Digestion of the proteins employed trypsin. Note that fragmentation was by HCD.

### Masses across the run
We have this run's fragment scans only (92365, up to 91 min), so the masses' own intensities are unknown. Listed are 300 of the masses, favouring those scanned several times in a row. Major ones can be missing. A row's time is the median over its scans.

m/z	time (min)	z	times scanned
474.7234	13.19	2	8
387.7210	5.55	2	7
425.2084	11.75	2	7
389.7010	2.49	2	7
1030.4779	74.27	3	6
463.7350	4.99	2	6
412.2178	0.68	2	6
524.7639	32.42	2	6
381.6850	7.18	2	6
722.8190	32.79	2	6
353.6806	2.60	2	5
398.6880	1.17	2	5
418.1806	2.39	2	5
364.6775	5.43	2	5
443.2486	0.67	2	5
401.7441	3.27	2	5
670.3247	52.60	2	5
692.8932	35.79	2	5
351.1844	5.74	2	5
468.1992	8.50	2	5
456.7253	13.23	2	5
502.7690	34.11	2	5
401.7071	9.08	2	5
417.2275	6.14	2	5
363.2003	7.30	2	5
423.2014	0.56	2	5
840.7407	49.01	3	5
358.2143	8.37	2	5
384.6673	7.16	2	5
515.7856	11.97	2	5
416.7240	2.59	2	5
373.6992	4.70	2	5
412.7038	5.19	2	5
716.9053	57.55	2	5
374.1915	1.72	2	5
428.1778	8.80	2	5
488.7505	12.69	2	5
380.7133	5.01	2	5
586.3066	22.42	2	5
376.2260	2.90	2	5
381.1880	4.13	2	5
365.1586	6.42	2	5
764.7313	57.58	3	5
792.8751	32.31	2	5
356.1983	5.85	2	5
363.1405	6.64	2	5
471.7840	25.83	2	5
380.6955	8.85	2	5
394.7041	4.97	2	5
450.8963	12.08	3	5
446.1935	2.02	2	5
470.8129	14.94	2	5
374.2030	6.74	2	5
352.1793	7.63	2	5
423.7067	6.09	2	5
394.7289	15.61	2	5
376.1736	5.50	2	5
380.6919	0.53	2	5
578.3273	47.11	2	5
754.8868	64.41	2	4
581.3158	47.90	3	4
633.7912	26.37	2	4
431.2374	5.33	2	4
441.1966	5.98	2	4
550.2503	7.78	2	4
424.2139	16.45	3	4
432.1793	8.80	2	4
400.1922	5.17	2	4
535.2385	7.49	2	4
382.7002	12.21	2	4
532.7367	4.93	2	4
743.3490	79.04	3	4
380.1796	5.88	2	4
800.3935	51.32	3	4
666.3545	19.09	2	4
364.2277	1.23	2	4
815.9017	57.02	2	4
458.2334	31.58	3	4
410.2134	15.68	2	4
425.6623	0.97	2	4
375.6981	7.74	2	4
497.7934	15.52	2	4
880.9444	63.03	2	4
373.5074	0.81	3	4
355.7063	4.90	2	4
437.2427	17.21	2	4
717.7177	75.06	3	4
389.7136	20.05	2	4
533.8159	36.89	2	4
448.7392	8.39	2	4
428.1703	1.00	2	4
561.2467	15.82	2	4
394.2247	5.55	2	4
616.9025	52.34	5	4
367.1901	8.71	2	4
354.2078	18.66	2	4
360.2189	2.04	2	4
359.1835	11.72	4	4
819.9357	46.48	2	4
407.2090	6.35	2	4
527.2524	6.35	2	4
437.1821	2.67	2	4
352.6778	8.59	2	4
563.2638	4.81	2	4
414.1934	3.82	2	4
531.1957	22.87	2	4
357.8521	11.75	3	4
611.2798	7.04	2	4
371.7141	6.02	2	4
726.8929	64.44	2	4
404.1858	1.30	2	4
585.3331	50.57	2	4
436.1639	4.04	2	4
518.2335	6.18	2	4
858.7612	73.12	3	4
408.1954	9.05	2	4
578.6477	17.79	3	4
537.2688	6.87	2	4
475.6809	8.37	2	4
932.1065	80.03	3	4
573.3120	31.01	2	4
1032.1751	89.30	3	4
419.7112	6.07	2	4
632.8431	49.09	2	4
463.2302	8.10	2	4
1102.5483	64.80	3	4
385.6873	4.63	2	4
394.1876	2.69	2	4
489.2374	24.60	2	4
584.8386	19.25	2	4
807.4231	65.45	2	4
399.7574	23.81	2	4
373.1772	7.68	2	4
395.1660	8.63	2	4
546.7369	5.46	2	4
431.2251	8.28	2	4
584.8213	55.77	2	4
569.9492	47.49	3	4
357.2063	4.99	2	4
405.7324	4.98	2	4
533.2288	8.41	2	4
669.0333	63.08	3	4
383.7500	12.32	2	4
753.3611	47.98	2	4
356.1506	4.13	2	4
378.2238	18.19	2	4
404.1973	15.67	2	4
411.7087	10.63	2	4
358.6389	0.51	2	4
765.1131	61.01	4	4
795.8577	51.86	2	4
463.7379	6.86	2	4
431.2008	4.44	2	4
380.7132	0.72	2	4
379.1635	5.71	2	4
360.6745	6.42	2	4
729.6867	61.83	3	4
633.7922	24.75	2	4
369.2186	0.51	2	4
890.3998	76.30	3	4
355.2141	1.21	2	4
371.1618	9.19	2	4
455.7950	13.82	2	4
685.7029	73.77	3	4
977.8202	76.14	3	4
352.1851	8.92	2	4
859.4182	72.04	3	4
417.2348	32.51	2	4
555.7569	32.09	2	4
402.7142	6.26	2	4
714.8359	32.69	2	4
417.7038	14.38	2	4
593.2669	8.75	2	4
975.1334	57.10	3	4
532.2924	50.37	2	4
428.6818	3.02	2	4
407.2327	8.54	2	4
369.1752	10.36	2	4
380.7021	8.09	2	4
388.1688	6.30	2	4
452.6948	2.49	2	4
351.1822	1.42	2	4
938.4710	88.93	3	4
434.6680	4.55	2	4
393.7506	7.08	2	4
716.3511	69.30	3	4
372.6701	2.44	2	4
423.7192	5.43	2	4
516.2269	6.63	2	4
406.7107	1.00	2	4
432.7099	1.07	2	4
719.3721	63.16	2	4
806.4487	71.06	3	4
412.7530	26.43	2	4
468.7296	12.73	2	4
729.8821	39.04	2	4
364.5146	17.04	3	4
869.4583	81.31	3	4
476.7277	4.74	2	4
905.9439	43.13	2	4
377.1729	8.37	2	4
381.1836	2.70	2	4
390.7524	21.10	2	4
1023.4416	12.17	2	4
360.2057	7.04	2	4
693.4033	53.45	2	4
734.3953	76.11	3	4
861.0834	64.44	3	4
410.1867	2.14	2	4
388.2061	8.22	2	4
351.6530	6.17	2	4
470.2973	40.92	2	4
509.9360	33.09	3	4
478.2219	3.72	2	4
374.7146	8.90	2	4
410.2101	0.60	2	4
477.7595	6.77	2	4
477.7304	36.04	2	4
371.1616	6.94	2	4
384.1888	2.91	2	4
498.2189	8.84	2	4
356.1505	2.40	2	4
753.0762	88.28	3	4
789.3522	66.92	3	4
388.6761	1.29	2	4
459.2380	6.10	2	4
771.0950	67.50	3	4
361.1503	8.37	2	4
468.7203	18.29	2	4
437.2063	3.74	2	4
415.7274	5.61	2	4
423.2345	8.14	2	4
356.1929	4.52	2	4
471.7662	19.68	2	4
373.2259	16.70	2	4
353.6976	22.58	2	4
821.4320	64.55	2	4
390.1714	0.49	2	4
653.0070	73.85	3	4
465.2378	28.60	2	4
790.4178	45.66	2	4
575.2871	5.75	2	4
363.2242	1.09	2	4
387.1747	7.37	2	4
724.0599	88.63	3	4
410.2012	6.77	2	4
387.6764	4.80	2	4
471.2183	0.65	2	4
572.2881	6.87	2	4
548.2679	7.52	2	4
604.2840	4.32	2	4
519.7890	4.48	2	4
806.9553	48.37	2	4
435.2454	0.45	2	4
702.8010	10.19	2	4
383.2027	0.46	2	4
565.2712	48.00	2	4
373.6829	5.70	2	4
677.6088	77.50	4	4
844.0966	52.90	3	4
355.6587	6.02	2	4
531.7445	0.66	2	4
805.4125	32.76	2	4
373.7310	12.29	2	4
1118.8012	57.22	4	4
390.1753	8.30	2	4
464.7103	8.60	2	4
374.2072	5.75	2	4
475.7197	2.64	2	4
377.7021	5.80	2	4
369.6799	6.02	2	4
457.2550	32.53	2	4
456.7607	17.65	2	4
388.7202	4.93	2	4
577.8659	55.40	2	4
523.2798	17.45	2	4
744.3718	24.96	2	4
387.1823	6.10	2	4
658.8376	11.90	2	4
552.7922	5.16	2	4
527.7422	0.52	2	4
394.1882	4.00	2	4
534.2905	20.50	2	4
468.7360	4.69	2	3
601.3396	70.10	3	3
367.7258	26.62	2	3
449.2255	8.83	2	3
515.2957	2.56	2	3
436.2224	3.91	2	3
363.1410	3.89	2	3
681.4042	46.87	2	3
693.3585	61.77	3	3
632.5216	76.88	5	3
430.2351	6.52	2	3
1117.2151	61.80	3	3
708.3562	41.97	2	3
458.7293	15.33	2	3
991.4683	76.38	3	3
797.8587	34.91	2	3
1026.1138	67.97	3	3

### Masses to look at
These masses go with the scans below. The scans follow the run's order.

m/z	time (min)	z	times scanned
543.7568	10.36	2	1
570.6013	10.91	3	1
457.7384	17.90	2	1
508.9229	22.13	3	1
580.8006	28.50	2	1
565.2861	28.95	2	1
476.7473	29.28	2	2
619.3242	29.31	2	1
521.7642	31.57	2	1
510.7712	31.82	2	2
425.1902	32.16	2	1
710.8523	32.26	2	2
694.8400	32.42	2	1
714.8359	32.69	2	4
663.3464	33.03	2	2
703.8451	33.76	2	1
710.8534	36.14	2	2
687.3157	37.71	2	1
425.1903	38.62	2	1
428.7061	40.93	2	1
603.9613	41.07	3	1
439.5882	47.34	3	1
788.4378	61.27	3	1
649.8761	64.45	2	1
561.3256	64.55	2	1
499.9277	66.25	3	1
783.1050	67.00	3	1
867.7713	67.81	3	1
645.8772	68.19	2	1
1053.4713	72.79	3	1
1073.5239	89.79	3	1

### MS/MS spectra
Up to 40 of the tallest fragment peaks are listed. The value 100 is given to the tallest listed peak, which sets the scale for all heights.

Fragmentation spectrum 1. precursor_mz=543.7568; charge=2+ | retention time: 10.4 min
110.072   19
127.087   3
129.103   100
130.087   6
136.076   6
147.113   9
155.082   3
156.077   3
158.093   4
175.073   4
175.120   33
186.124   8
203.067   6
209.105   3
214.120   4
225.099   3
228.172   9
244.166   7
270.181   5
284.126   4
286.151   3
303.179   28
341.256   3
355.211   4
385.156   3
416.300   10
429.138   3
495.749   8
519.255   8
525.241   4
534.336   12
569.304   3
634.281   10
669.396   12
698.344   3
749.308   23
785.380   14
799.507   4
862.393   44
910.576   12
Fragment annotation: {"110.07": "imm. H", "129.10": "y1-H2O+", "130.09": "y1-NH3+", "147.11": "y1+", "175.07": "a2+", "203.07": "b2+", "284.13": "b3-H2O+", "355.21": "y3+", "569.30": "y5+", "698.34": "y6+", "785.38": "y7+"}
Match: DSVSEVDHAK, probability 99%

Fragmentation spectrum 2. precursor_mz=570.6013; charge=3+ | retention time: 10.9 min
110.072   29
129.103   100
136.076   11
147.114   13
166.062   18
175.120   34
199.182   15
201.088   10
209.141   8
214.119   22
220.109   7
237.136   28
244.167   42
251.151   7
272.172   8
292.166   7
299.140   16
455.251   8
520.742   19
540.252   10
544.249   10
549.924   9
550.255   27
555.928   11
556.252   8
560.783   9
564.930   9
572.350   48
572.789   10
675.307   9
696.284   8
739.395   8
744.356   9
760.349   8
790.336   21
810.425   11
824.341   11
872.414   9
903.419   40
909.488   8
Fragment annotation: nothing assigned
Match: no peptide assigned

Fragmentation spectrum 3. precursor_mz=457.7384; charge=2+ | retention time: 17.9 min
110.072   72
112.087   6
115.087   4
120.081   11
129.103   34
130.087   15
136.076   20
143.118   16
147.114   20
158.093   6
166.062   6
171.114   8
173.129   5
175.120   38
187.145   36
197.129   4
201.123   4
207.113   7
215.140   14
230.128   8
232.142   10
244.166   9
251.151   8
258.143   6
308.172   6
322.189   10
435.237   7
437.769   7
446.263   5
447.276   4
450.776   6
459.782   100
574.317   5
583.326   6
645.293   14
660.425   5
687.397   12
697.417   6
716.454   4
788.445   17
Fragment annotation: {"112.09": "imm. R-NH3", "143.12": "a2+", "158.09": "y1-NH3+", "171.11": "b2+", "175.12": "y1+", "232.14": "y2+", "645.29": "y7+"}
Match: GLVGSGPN(deam)GR, probability 45%

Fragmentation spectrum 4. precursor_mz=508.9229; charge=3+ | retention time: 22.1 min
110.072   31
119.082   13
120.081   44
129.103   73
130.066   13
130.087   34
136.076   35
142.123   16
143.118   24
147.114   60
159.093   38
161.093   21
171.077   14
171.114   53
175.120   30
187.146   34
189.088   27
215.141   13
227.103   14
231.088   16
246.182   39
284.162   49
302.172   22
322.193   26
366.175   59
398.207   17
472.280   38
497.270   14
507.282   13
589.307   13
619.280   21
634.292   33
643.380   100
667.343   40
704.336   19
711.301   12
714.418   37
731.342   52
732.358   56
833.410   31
Fragment annotation: {"110.07": "imm. H", "129.10": "y1-H2O+", "130.09": "y1-NH3+", "147.11": "y1+", "187.15": "a2+", "215.14": "b2+", "246.18": "y2+", "472.28": "y4+"}
Match: LTQSDEHEIPEVK, probability 85%

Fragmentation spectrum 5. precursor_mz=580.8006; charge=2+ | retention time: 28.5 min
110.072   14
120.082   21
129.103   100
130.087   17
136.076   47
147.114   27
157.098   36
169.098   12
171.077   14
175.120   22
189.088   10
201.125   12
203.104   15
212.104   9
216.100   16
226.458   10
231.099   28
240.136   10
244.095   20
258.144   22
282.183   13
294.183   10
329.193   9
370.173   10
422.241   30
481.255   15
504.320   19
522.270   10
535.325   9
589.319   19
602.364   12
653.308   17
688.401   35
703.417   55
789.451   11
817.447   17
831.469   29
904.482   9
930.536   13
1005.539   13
Fragment annotation: {"120.08": "imm. F", "129.10": "y1-H2O+", "130.09": "y1-NH3+", "147.11": "y1+", "216.10": "a2+", "244.10": "b2+", "294.18": "y2+", "504.32": "y4+", "688.40": "y6+", "789.45": "y7+"}
Match: NEQTPSPIFK, probability 99%
Another precursor seems to contribute: GVTSNPAIFQK/2 at m/z 581.32, with b2+ 157.10, b3+ 258.14, y3+ 422.24, y4+ 535.33, y6+ 703.42, y9+ 1005.54

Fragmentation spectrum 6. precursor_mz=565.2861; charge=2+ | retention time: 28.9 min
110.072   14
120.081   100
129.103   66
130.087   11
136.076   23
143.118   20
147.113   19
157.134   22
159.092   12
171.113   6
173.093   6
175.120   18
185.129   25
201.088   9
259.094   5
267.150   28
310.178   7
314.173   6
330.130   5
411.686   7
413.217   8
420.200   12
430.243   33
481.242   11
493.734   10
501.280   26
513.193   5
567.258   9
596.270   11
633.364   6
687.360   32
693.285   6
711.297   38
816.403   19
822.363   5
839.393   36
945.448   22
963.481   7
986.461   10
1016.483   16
Fragment annotation: {"157.13": "a2+", "159.09": "imm. W", "175.12": "y1+", "185.13": "b2+", "314.17": "b3+", "330.13": "int. AEE", "413.22": "y4-NH3+", "430.24": "y4+", "501.28": "y5+", "687.36": "y6+", "816.40": "y7+", "945.45": "y8+", "1016.48": "y9+"}
Match: IAEEWAPASR, probability 99%

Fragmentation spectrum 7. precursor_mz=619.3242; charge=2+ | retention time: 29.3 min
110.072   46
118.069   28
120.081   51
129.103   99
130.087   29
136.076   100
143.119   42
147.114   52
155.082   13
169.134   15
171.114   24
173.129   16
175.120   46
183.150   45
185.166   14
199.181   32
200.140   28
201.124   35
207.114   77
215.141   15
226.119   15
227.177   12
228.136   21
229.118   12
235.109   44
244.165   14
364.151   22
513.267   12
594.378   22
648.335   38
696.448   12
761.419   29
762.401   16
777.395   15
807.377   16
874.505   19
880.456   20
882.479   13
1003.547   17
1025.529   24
Fragment annotation: {"129.10": "y1-H2O+", "130.09": "y1-NH3+", "136.08": "imm. Y", "147.11": "y1+", "207.11": "a2+", "235.11": "b2+", "364.15": "b3+", "648.34": "y6+", "761.42": "y7+", "874.51": "y8+", "1003.55": "y9+"}
Match: AYELLSQNATK, probability 99%

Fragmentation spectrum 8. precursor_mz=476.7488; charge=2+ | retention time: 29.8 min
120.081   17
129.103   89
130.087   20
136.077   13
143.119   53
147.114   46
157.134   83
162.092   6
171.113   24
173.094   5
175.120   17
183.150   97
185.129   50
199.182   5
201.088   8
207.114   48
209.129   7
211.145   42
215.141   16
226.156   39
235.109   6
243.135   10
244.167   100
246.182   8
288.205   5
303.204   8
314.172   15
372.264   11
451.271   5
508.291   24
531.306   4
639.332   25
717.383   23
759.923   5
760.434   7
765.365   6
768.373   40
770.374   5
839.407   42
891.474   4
Fragment annotation: {"136.08": "imm. Y", "157.13": "a2+", "175.12": "y1+", "185.13": "b2+", "288.21": "y2+", "314.17": "b3+", "451.27": "y3+", "508.29": "y4+", "639.33": "y5+", "768.37": "y6+", "839.41": "y7+"}
Match: IAEMGYIR, probability 99%

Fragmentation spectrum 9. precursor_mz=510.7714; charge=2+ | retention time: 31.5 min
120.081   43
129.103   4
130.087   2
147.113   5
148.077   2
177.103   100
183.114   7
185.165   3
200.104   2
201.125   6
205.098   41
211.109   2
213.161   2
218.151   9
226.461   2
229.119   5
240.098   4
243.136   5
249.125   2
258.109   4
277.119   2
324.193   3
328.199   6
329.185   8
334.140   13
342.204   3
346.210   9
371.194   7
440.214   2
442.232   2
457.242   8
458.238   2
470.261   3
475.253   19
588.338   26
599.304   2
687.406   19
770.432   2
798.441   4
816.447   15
Fragment annotation: {"120.08": "imm. F", "129.10": "y1-H2O+", "130.09": "y1-NH3+", "147.11": "y1+", "177.10": "a2+", "185.17": "int. VI-CO", "200.10": "int. QA", "201.13": "y2-NH3+", "205.10": "b2+", "211.11": "int. EV-H2O", "213.16": "int. VI", "218.15": "y2+", "229.12": "int. EV", "240.10": "int. EQ-H2O", "243.14": "int. IE", "249.13": "int. FE-CO", "258.11": "int. EQ", "277.12": "int. FE", "324.19": "int. EVI-H2O", "328.20": "y3-H2O+", "329.19": "y3-NH3+", "334.14": "b3+", "342.20": "int. EVI", "346.21": "y3+", "371.19": "int. IEQ", "442.23": "int. IEQA", "457.24": "y4-H2O+", "470.26": "int. VIEQ", "475.25": "y4+", "588.34": "y5+", "687.41": "y6+", "798.44": "y7-H2O+", "816.45": "y7+"}
Match: GFEVIEQAK, probability 99%

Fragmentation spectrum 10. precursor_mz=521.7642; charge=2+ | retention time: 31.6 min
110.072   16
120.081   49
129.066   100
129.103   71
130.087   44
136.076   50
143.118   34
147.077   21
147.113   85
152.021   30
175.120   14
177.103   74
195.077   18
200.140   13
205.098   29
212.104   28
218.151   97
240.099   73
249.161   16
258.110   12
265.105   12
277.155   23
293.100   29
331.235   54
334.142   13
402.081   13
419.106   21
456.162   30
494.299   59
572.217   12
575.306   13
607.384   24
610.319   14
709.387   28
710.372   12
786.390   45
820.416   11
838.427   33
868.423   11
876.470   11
Relative to scan 9, this peptide measures about 21.99 Da heavier. Shared peaks include scan 9's b2+, b3+, y1+ and y2+. Shifted by that mass: that scan's y5+ to 610.32, y6+ to 709.39, y7+ to 838.43.
Fragment annotation: {"120.08": "imm. F", "129.10": "y1-H2O+", "130.09": "y1-NH3+", "147.11": "y1+", "177.10": "a2+", "200.14": "y2-H2O+", "205.10": "b2+", "218.15": "y2+", "334.14": "b3+", "610.32": "y5+", "709.39": "y6+", "820.42": "y7-H2O+", "838.43": "y7+"}
Match: GFEVIEQAK with a sodium ion in place of a proton (+21.982 Da); the site is not settled, probability 90%

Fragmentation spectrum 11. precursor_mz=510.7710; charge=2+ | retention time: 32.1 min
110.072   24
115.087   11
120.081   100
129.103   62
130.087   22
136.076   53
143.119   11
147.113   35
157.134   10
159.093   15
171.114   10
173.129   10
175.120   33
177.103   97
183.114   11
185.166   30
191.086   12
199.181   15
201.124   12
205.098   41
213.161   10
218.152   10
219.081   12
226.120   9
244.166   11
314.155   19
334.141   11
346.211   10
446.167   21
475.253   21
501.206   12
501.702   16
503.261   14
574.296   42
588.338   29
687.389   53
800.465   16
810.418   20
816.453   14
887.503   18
Same precursor as scan 9. The peaks in common include that scan's b2+, b3+, y1+, y2+, y3+, y4+, y5+ and y7+.
Fragment annotation: {"120.08": "imm. F", "129.10": "y1-H2O+", "130.09": "y1-NH3+", "147.11": "y1+", "177.10": "a2+", "185.17": "int. VI-CO", "201.12": "y2-NH3+", "205.10": "b2+", "213.16": "int. VI", "218.15": "y2+", "334.14": "b3+", "346.21": "y3+", "475.25": "y4+", "588.34": "y5+", "816.45": "y7+"}
Match: GFEVIEQAK, probability 99%

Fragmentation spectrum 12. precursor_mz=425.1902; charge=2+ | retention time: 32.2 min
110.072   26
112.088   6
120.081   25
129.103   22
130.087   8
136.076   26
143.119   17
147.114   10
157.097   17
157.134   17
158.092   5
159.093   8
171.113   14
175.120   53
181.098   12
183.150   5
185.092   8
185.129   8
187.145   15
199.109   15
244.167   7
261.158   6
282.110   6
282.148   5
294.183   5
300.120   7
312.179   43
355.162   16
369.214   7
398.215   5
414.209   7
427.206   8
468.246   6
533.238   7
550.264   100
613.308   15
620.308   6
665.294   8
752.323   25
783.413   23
Fragment annotation: {"112.09": "imm. R-NH3", "136.08": "imm. Y", "157.10": "a2+", "158.09": "y1-NH3+", "175.12": "y1+", "185.09": "b2+", "282.11": "b3-H2O+", "300.12": "b3+", "533.24": "y4-NH3+", "550.26": "y4+", "665.29": "y5+", "752.32": "y6+"}
Match: PSDPYDR, probability 95%

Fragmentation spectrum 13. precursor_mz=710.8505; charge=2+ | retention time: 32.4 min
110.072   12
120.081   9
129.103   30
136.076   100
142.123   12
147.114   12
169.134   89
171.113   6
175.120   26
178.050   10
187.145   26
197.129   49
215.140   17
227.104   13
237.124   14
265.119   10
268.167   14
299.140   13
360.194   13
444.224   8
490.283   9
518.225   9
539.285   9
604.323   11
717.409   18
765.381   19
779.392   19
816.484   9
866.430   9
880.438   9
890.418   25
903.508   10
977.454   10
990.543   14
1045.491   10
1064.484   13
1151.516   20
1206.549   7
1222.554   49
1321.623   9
Fragment annotation: {"129.10": "y1-H2O+", "136.08": "imm. Y", "147.11": "y1+", "187.15": "a2+", "197.13": "b2-H2O+", "215.14": "b2+", "360.19": "b3-H2O+", "539.29": "y4+", "779.39": "y6+", "880.44": "y7+", "1045.49": "b8+"}
Match: LTYYTPE(me)YQTK, probability 80%

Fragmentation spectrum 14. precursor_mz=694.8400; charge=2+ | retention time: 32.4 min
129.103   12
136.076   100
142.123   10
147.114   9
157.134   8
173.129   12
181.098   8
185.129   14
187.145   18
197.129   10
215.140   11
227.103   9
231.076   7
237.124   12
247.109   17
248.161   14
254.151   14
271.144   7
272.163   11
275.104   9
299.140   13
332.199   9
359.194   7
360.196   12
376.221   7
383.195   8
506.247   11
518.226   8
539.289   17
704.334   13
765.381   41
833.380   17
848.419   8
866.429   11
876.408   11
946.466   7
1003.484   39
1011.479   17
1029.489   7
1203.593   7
Fragment annotation: {"129.10": "y1-H2O+", "136.08": "imm. Y", "147.11": "y1+", "181.10": "int. T(-h2o)P", "187.15": "a2+", "197.13": "b2-H2O+", "215.14": "b2+", "227.10": "int. PE", "247.11": "int. YT(-h2o)", "248.16": "y2+", "359.19": "y3-NH3+", "360.20": "b3-H2O+", "376.22": "y3+", "383.20": "y6++", "506.25": "y8++", "518.23": "int. PEYQ", "539.29": "y4+", "765.38": "y6+", "848.42": "y7+", "1011.48": "y8+"}
Match: LTYYT(-h2o)PEYQTK, probability 75%; LT(-h2o)YYTPEYQTK, probability 5%

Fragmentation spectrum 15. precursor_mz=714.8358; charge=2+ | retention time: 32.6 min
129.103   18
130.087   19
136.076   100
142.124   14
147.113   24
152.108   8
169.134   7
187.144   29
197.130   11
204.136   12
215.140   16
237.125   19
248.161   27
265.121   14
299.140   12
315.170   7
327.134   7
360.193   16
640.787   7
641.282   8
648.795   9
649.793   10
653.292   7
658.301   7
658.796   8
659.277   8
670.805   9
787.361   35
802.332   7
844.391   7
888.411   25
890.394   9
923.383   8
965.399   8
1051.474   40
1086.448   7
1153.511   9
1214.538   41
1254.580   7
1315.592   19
Fragment annotation: {"129.10": "y1-H2O+", "130.09": "y1-NH3+", "136.08": "imm. Y", "147.11": "y1+", "187.14": "a2+", "197.13": "b2-H2O+", "215.14": "b2+", "237.13": "int. TY-CO", "248.16": "y2+", "265.12": "int. TY", "299.14": "int. YY-CO", "327.13": "int. YY", "360.19": "b3-H2O+", "658.30": "y10++", "787.36": "y6+", "888.41": "y7+", "890.39": "b7+", "1051.47": "y8+", "1214.54": "y9+", "1315.59": "y10+"}
Match: LTYYTPEYQTK with a sodium ion in place of a proton (+21.982 Da); the site is not settled, probability 90%

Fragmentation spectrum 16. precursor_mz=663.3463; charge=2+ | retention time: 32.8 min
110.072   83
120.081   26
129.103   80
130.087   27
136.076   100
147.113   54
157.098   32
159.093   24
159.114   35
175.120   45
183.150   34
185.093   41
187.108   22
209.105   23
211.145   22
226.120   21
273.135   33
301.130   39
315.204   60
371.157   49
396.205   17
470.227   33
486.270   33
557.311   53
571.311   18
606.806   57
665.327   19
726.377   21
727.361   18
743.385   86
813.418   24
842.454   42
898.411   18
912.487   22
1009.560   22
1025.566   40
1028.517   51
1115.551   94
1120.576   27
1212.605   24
Fragment annotation: {"129.10": "y1-H2O+", "130.09": "y1-NH3+", "147.11": "y1+", "157.10": "int. PS-CO", "159.09": "imm. W", "183.15": "a2+", "185.09": "int. PS", "211.15": "b2+", "315.20": "y3+", "371.16": "int. PSGE", "470.23": "int. PSGEV", "486.27": "y5+", "557.31": "y6+", "606.81": "y12++", "743.39": "y7+", "842.45": "y8+", "1028.52": "y10+", "1115.55": "y11+", "1212.61": "y12+"}
Match: IPSGEVWAGNPAK, probability 99%

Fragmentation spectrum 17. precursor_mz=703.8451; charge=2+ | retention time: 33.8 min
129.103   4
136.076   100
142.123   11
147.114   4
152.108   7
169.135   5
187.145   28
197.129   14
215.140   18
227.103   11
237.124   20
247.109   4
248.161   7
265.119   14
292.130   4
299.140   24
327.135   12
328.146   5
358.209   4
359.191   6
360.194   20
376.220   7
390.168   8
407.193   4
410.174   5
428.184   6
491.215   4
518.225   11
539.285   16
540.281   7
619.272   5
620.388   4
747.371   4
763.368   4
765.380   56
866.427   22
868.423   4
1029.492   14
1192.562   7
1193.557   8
Relative to scan 15, the neutral mass is about 21.98 Da lighter. The peaks in common include scan 15's b2+, y1+ and y2+. Shifted by that mass: scan 15's y6+ to 765.38, y7+ to 866.43, y8+ to 1029.49, y9+ to 1192.56.
Fragment annotation: {"129.10": "y1-H2O+", "136.08": "imm. Y", "147.11": "y1+", "187.15": "a2+", "197.13": "b2-H2O+", "215.14": "b2+", "227.10": "int. PE", "237.12": "int. TY-CO", "247.11": "int. TY-H2O", "248.16": "y2+", "265.12": "int. TY", "292.13": "int. YQ", "299.14": "int. YY-CO", "327.14": "int. YY", "358.21": "y3-H2O+", "359.19": "y3-NH3+", "360.19": "b3-H2O+", "376.22": "y3+", "390.17": "int. PEY", "410.17": "int. TYY-H2O", "428.18": "int. TYY", "491.22": "int. YTPE", "518.23": "int. PEYQ", "539.29": "y4+", "619.27": "int. PEYQT", "747.37": "y6-H2O+", "765.38": "y6+", "866.43": "y7+", "1029.49": "y8+", "1192.56": "y9+", "1193.56": "y9+ M+1"}
Match: LTYYTPEYQTK, probability 99%

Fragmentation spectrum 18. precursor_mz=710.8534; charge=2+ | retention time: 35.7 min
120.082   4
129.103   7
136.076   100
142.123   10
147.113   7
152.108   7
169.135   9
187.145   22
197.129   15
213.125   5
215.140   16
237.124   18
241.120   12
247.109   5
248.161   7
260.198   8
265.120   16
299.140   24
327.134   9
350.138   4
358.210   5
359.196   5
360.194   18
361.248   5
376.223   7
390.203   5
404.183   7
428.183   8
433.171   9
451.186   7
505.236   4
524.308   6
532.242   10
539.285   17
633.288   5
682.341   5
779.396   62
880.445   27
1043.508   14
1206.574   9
Compared with scan 17, this peptide measures about 14.02 Da heavier. Recurring here: that scan's b2+, y1+, y2+, y3+ and y4+. Moved by the same mass: that scan's y6+ to 779.40, y7+ to 880.45, y8+ to 1043.51, y9+ to 1206.57.
Fragment annotation: {"129.10": "y1-H2O+", "136.08": "imm. Y", "147.11": "y1+", "187.15": "a2+", "197.13": "b2-H2O+", "213.13": "int. PE(me)-CO", "215.14": "b2+", "237.12": "int. TY-CO", "241.12": "int. PE(me)", "247.11": "int. TY-H2O", "248.16": "y2+", "265.12": "int. TY", "299.14": "int. YY-CO", "327.13": "int. YY", "358.21": "y3-H2O+", "359.20": "y3-NH3+", "360.19": "b3-H2O+", "376.22": "y3+", "390.20": "y6++", "404.18": "int. PE(me)Y", "428.18": "int. TYY", "532.24": "int. PE(me)YQ", "539.29": "y4+", "633.29": "int. PE(me)YQT", "682.34": "y5+", "779.40": "y6+", "880.45": "y7+", "1043.51": "y8+", "1206.57": "y9+"}
Match: LTYYTPE(me)YQTK, probability 90%

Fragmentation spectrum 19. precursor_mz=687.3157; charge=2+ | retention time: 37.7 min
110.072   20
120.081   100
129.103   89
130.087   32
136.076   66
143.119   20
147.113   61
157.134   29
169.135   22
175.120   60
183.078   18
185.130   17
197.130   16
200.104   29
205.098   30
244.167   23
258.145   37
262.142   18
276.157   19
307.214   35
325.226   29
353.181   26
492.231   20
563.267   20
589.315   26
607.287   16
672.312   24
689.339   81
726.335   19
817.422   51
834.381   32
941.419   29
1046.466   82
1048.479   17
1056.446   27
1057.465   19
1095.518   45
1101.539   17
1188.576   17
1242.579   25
Fragment annotation: {"120.08": "imm. F", "129.10": "y1-H2O+", "130.09": "y1-NH3+", "136.08": "imm. Y", "147.11": "y1+", "205.10": "b2+", "262.14": "y2+", "492.23": "y4+", "563.27": "y5+", "726.34": "y6+", "941.42": "y9+", "1056.45": "y10+"}
Match: FGLDGSAYATEDK, probability 99%

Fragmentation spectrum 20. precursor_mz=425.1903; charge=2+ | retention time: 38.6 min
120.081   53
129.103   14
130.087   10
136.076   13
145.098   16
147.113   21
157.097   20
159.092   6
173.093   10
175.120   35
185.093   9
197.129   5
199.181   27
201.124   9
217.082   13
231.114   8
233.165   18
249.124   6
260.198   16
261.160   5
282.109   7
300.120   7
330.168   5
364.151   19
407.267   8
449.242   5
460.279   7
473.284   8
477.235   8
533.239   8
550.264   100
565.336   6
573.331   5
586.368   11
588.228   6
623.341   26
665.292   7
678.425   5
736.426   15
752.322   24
Same precursor as scan 12, but 6 min later. Recurring here: that scan's b2+, b3+, y1+, y4+, y5+ and y6+.
Fragment annotation: {"136.08": "imm. Y", "157.10": "a2+", "175.12": "y1+", "185.09": "b2+", "282.11": "b3-H2O+", "300.12": "b3+", "533.24": "y4-NH3+", "550.26": "y4+", "665.29": "y5+", "752.32": "y6+"}
Match: PSDPYDR, probability 95%

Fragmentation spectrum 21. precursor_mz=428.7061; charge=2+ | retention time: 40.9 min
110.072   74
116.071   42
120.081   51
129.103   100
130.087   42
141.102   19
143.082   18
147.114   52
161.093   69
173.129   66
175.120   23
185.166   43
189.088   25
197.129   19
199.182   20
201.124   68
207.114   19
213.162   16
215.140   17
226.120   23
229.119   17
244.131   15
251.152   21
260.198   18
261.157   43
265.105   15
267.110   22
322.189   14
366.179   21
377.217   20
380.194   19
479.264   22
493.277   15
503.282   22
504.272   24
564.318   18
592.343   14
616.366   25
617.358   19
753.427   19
Fragment annotation: nothing assigned
Match: unknown

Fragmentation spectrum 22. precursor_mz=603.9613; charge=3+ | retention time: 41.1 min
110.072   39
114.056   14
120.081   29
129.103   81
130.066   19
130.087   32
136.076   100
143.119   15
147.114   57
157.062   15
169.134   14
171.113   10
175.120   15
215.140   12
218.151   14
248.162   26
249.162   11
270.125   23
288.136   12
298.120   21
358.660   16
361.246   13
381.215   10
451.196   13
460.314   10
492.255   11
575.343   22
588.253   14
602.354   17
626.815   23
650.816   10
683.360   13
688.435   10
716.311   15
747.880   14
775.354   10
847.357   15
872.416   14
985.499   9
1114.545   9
Fragment annotation: {"129.10": "y1-H2O+", "130.09": "y1-NH3+", "136.08": "imm. Y", "147.11": "y1+", "215.14": "int. IT", "218.15": "y2+", "288.14": "a2+", "298.12": "b2-H2O+", "381.22": "y3+", "626.82": "y11++", "650.82": "b11++", "683.36": "y12++", "747.88": "y13++"}
Match: EWEITGREDAIEYAK, probability 99%

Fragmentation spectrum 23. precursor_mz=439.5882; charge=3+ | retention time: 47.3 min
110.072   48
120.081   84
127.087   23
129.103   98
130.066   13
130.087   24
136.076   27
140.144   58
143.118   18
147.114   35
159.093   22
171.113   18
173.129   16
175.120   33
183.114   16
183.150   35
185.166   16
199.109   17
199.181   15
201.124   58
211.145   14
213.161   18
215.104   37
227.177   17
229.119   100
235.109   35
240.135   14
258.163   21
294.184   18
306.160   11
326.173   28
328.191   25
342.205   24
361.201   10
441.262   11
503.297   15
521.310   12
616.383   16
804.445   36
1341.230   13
Fragment annotation: {"120.08": "imm. F", "129.10": "y1-H2O+", "130.09": "y1-NH3+", "147.11": "y1+", "159.09": "imm. W", "258.16": "a2+", "294.18": "y2+", "503.30": "b8-H2O++", "521.31": "y4+", "804.45": "y6+"}
Match: VWVKPWLNFK, probability 90%

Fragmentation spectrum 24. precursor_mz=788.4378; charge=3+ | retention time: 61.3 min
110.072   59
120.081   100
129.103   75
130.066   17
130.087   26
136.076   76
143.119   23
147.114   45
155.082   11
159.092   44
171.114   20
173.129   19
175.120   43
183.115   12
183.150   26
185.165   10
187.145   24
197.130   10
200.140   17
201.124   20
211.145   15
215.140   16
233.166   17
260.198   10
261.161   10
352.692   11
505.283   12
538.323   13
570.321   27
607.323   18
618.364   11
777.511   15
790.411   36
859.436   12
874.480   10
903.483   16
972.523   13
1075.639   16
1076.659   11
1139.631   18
Fragment annotation: {"110.07": "imm. H", "175.12": "y1+", "352.69": "b7++", "538.32": "y10-CH4SO++", "570.32": "y10++", "607.32": "b6+", "1075.64": "y10-CH4SO+", "1139.63": "y10+"}
Match: EHGGILPPPVNIPPM(ox)LTVNPVR, probability 60%

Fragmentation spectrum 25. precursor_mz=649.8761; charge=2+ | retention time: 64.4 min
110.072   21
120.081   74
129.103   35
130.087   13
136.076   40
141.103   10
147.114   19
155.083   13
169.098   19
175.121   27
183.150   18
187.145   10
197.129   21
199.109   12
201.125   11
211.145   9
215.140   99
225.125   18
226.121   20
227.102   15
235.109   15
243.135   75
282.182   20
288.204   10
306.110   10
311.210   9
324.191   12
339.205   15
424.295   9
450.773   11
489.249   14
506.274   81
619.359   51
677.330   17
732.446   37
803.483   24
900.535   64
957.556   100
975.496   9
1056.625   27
Fragment annotation: {"120.08": "imm. F", "141.10": "int. PA-CO", "155.08": "int. GP", "169.10": "int. PA", "175.12": "y1+", "183.15": "int. LP-CO", "211.15": "int. LP", "215.14": "a2+", "225.13": "b2-H2O+", "226.12": "int. GPA", "235.11": "int. SF", "243.14": "b2+", "282.18": "int. PAL", "324.19": "b3-H2O+", "339.21": "int. GPAL", "450.77": "y8++", "489.25": "y4-NH3+", "506.27": "y4+", "619.36": "y5+", "732.45": "y6+", "803.48": "y7+", "900.54": "y8+", "957.56": "y9+", "1056.63": "y10+"}
Match: ELVGPALLPSFR, probability 99%

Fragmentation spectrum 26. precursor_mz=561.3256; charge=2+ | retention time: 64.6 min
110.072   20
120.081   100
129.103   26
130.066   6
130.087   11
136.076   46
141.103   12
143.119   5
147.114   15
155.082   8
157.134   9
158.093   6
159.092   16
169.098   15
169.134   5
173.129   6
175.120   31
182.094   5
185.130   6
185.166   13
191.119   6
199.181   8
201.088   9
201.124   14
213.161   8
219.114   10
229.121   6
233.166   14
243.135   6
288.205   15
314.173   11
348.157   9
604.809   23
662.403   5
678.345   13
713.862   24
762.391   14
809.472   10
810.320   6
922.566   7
Fragment annotation: {"120.08": "imm. F", "158.09": "y1-NH3+", "175.12": "y1+", "182.09": "b2-H2O+", "288.21": "y2+", "662.40": "y5+", "809.47": "y6+"}
Match: QAIFNFLLR, probability 99%

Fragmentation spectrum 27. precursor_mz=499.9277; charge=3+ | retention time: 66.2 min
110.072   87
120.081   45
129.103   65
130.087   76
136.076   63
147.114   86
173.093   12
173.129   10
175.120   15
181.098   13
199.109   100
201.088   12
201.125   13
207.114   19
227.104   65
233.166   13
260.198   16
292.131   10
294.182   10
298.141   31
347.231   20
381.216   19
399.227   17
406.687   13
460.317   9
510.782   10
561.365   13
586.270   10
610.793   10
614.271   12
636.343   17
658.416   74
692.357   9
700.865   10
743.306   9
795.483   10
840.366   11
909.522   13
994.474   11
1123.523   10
Fragment annotation: {"110.07": "imm. H", "129.10": "y1-H2O+", "130.09": "y1-NH3+", "136.08": "imm. Y", "147.11": "y1+", "173.09": "int. EA-CO", "173.13": "int. LS-CO", "199.11": "a2+", "201.09": "int. EA", "201.13": "int. LS", "227.10": "b2+", "260.20": "y2+", "292.13": "int. YQ", "298.14": "b3+", "347.23": "y3+", "399.23": "int. PTLS", "460.32": "y4+", "510.78": "y9-NH3++", "561.37": "y5+", "610.79": "b11-H2O++", "636.34": "y11++", "658.42": "y6+", "692.36": "y12-NH3++", "700.87": "y12++", "795.48": "y7+", "840.37": "b7+", "909.52": "y8+"}
Match: PEAYQNHPTLSIK, probability 99%

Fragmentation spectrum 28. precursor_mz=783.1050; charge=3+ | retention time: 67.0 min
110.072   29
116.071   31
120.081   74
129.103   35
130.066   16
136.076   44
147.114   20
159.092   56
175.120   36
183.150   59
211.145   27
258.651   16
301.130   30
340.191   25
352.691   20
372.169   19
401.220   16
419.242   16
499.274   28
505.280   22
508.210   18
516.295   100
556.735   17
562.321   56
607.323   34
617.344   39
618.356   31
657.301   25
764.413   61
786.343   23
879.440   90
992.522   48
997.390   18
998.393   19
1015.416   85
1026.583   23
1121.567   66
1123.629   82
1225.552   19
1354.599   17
Fragment annotation: {"110.07": "imm. H", "175.12": "y1+", "352.69": "b7++", "401.22": "b8++", "499.27": "b10++", "505.28": "y9-NH3++", "562.32": "y10++", "607.32": "b6+", "1026.58": "y9+", "1123.63": "y10+"}
Match: EHGGILPPPVNIPPMLTVNPVR, probability 90%

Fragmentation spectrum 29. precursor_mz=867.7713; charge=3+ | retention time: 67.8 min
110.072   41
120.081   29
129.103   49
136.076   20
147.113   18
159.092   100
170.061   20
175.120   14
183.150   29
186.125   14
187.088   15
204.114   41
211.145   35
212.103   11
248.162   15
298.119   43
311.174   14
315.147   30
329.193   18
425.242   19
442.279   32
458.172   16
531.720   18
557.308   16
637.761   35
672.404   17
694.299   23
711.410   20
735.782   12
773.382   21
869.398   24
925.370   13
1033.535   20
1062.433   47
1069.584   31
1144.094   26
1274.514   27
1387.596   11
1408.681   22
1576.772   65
Fragment annotation: {"120.08": "imm. F", "136.08": "imm. Y", "159.09": "imm. W", "175.12": "y1+", "183.15": "int. PL-CO", "186.13": "int. GK", "211.15": "int. PL", "298.12": "b2-NH3+", "315.15": "b2+", "329.19": "y3+", "425.24": "int. PLVD", "442.28": "y4+", "557.31": "y5+", "773.38": "y7+", "1033.54": "y9+", "1144.09": "y21++", "1408.68": "y12+", "1576.77": "y14+"}
Match: WQPLVDTGKPAPYDFLTDDLPGR, probability 90%

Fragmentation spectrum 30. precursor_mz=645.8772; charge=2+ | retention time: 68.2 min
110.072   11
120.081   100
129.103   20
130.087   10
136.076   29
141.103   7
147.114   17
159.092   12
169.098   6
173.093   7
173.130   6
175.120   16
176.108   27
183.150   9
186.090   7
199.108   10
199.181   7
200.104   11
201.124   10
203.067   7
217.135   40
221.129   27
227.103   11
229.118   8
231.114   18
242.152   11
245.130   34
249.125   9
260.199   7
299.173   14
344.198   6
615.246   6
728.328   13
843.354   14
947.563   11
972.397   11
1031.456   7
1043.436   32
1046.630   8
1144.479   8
Fragment annotation: {"120.08": "imm. F", "129.10": "y1-H2O+", "130.09": "y1-NH3+", "147.11": "y1+", "217.14": "a2+", "245.13": "b2+", "260.20": "y2+", "344.20": "b3+", "947.56": "y8+", "1046.63": "y9+"}
Match: PFVFNAEILLK, probability 75%

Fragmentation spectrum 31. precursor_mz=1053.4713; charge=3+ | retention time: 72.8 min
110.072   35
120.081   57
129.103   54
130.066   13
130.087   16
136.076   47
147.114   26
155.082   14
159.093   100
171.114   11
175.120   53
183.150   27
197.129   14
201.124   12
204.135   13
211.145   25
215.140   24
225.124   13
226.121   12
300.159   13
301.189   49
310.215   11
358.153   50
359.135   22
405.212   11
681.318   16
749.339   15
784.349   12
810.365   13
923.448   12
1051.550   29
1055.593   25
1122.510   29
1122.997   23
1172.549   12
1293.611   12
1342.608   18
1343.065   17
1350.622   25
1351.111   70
Fragment annotation: nothing assigned
Match: no reliable match

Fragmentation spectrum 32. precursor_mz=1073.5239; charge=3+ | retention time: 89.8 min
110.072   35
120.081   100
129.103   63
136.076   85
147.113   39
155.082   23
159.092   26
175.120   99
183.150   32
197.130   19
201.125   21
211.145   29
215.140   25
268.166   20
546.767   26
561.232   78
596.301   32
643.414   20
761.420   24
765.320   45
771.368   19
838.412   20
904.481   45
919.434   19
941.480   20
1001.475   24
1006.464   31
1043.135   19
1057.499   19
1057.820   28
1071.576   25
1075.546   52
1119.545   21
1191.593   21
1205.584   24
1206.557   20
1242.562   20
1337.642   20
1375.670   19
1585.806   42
Fragment annotation: {"110.07": "imm. H", "120.08": "imm. F", "159.09": "imm. W", "175.12": "y1+", "197.13": "b2-H2O+", "215.14": "b2+", "546.77": "b10++", "596.30": "b11++", "838.41": "b16-NH3++", "919.43": "y8+", "1006.46": "y9+", "1119.55": "y10+", "1191.59": "b11+", "1337.64": "y12+"}
Match: LTGHGHFVQDVVLSSDGMFALSGSWDGELR at M+1, probability 90%

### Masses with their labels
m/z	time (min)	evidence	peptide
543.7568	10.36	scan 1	DSVSEVDHAK
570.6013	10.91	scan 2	unknown
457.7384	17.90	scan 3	GLVGSGPN(deam)GR (only a guess)
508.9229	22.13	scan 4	LTQSDEHEIPEVK
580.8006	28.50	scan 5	NEQTPSPIFK
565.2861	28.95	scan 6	IAEEWAPASR
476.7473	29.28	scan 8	IAEMGYIR
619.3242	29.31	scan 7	AYELLSQNATK
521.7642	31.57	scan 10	GFEVIEQAK + a sodium ion in place of a proton (+21.982 Da) (site open)
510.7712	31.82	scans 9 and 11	GFEVIEQAK
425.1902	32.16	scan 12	PSDPYDR
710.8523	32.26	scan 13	LTYYTPE(me)YQTK (uncertain)
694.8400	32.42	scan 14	LTYYT(-h2o)PEYQTK (uncertain)
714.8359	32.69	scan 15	LTYYTPEYQTK, carrying a sodium ion in place of a proton (+21.982 Da) at an undetermined site
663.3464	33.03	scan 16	IPSGEVWAGNPAK
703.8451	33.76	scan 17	LTYYTPEYQTK
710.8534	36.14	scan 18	LTYYTPE(me)YQTK
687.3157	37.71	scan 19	FGLDGSAYATEDK
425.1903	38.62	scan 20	PSDPYDR
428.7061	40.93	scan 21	unknown
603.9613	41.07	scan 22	EWEITGREDAIEYAK
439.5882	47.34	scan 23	VWVKPWLNFK
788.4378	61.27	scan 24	EHGGILPPPVNIPPM(ox)LTVNPVR (uncertain)
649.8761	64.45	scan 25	ELVGPALLPSFR
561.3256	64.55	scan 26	QAIFNFLLR
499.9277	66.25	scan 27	PEAYQNHPTLSIK
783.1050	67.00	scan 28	EHGGILPPPVNIPPMLTVNPVR
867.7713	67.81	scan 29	WQPLVDTGKPAPYDFLTDDLPGR
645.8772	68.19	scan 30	PFVFNAEILLK (uncertain)
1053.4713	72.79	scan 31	unknown
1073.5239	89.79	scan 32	LTGHGHFVQDVVLSSDGMFALSGSWDGELR at M+1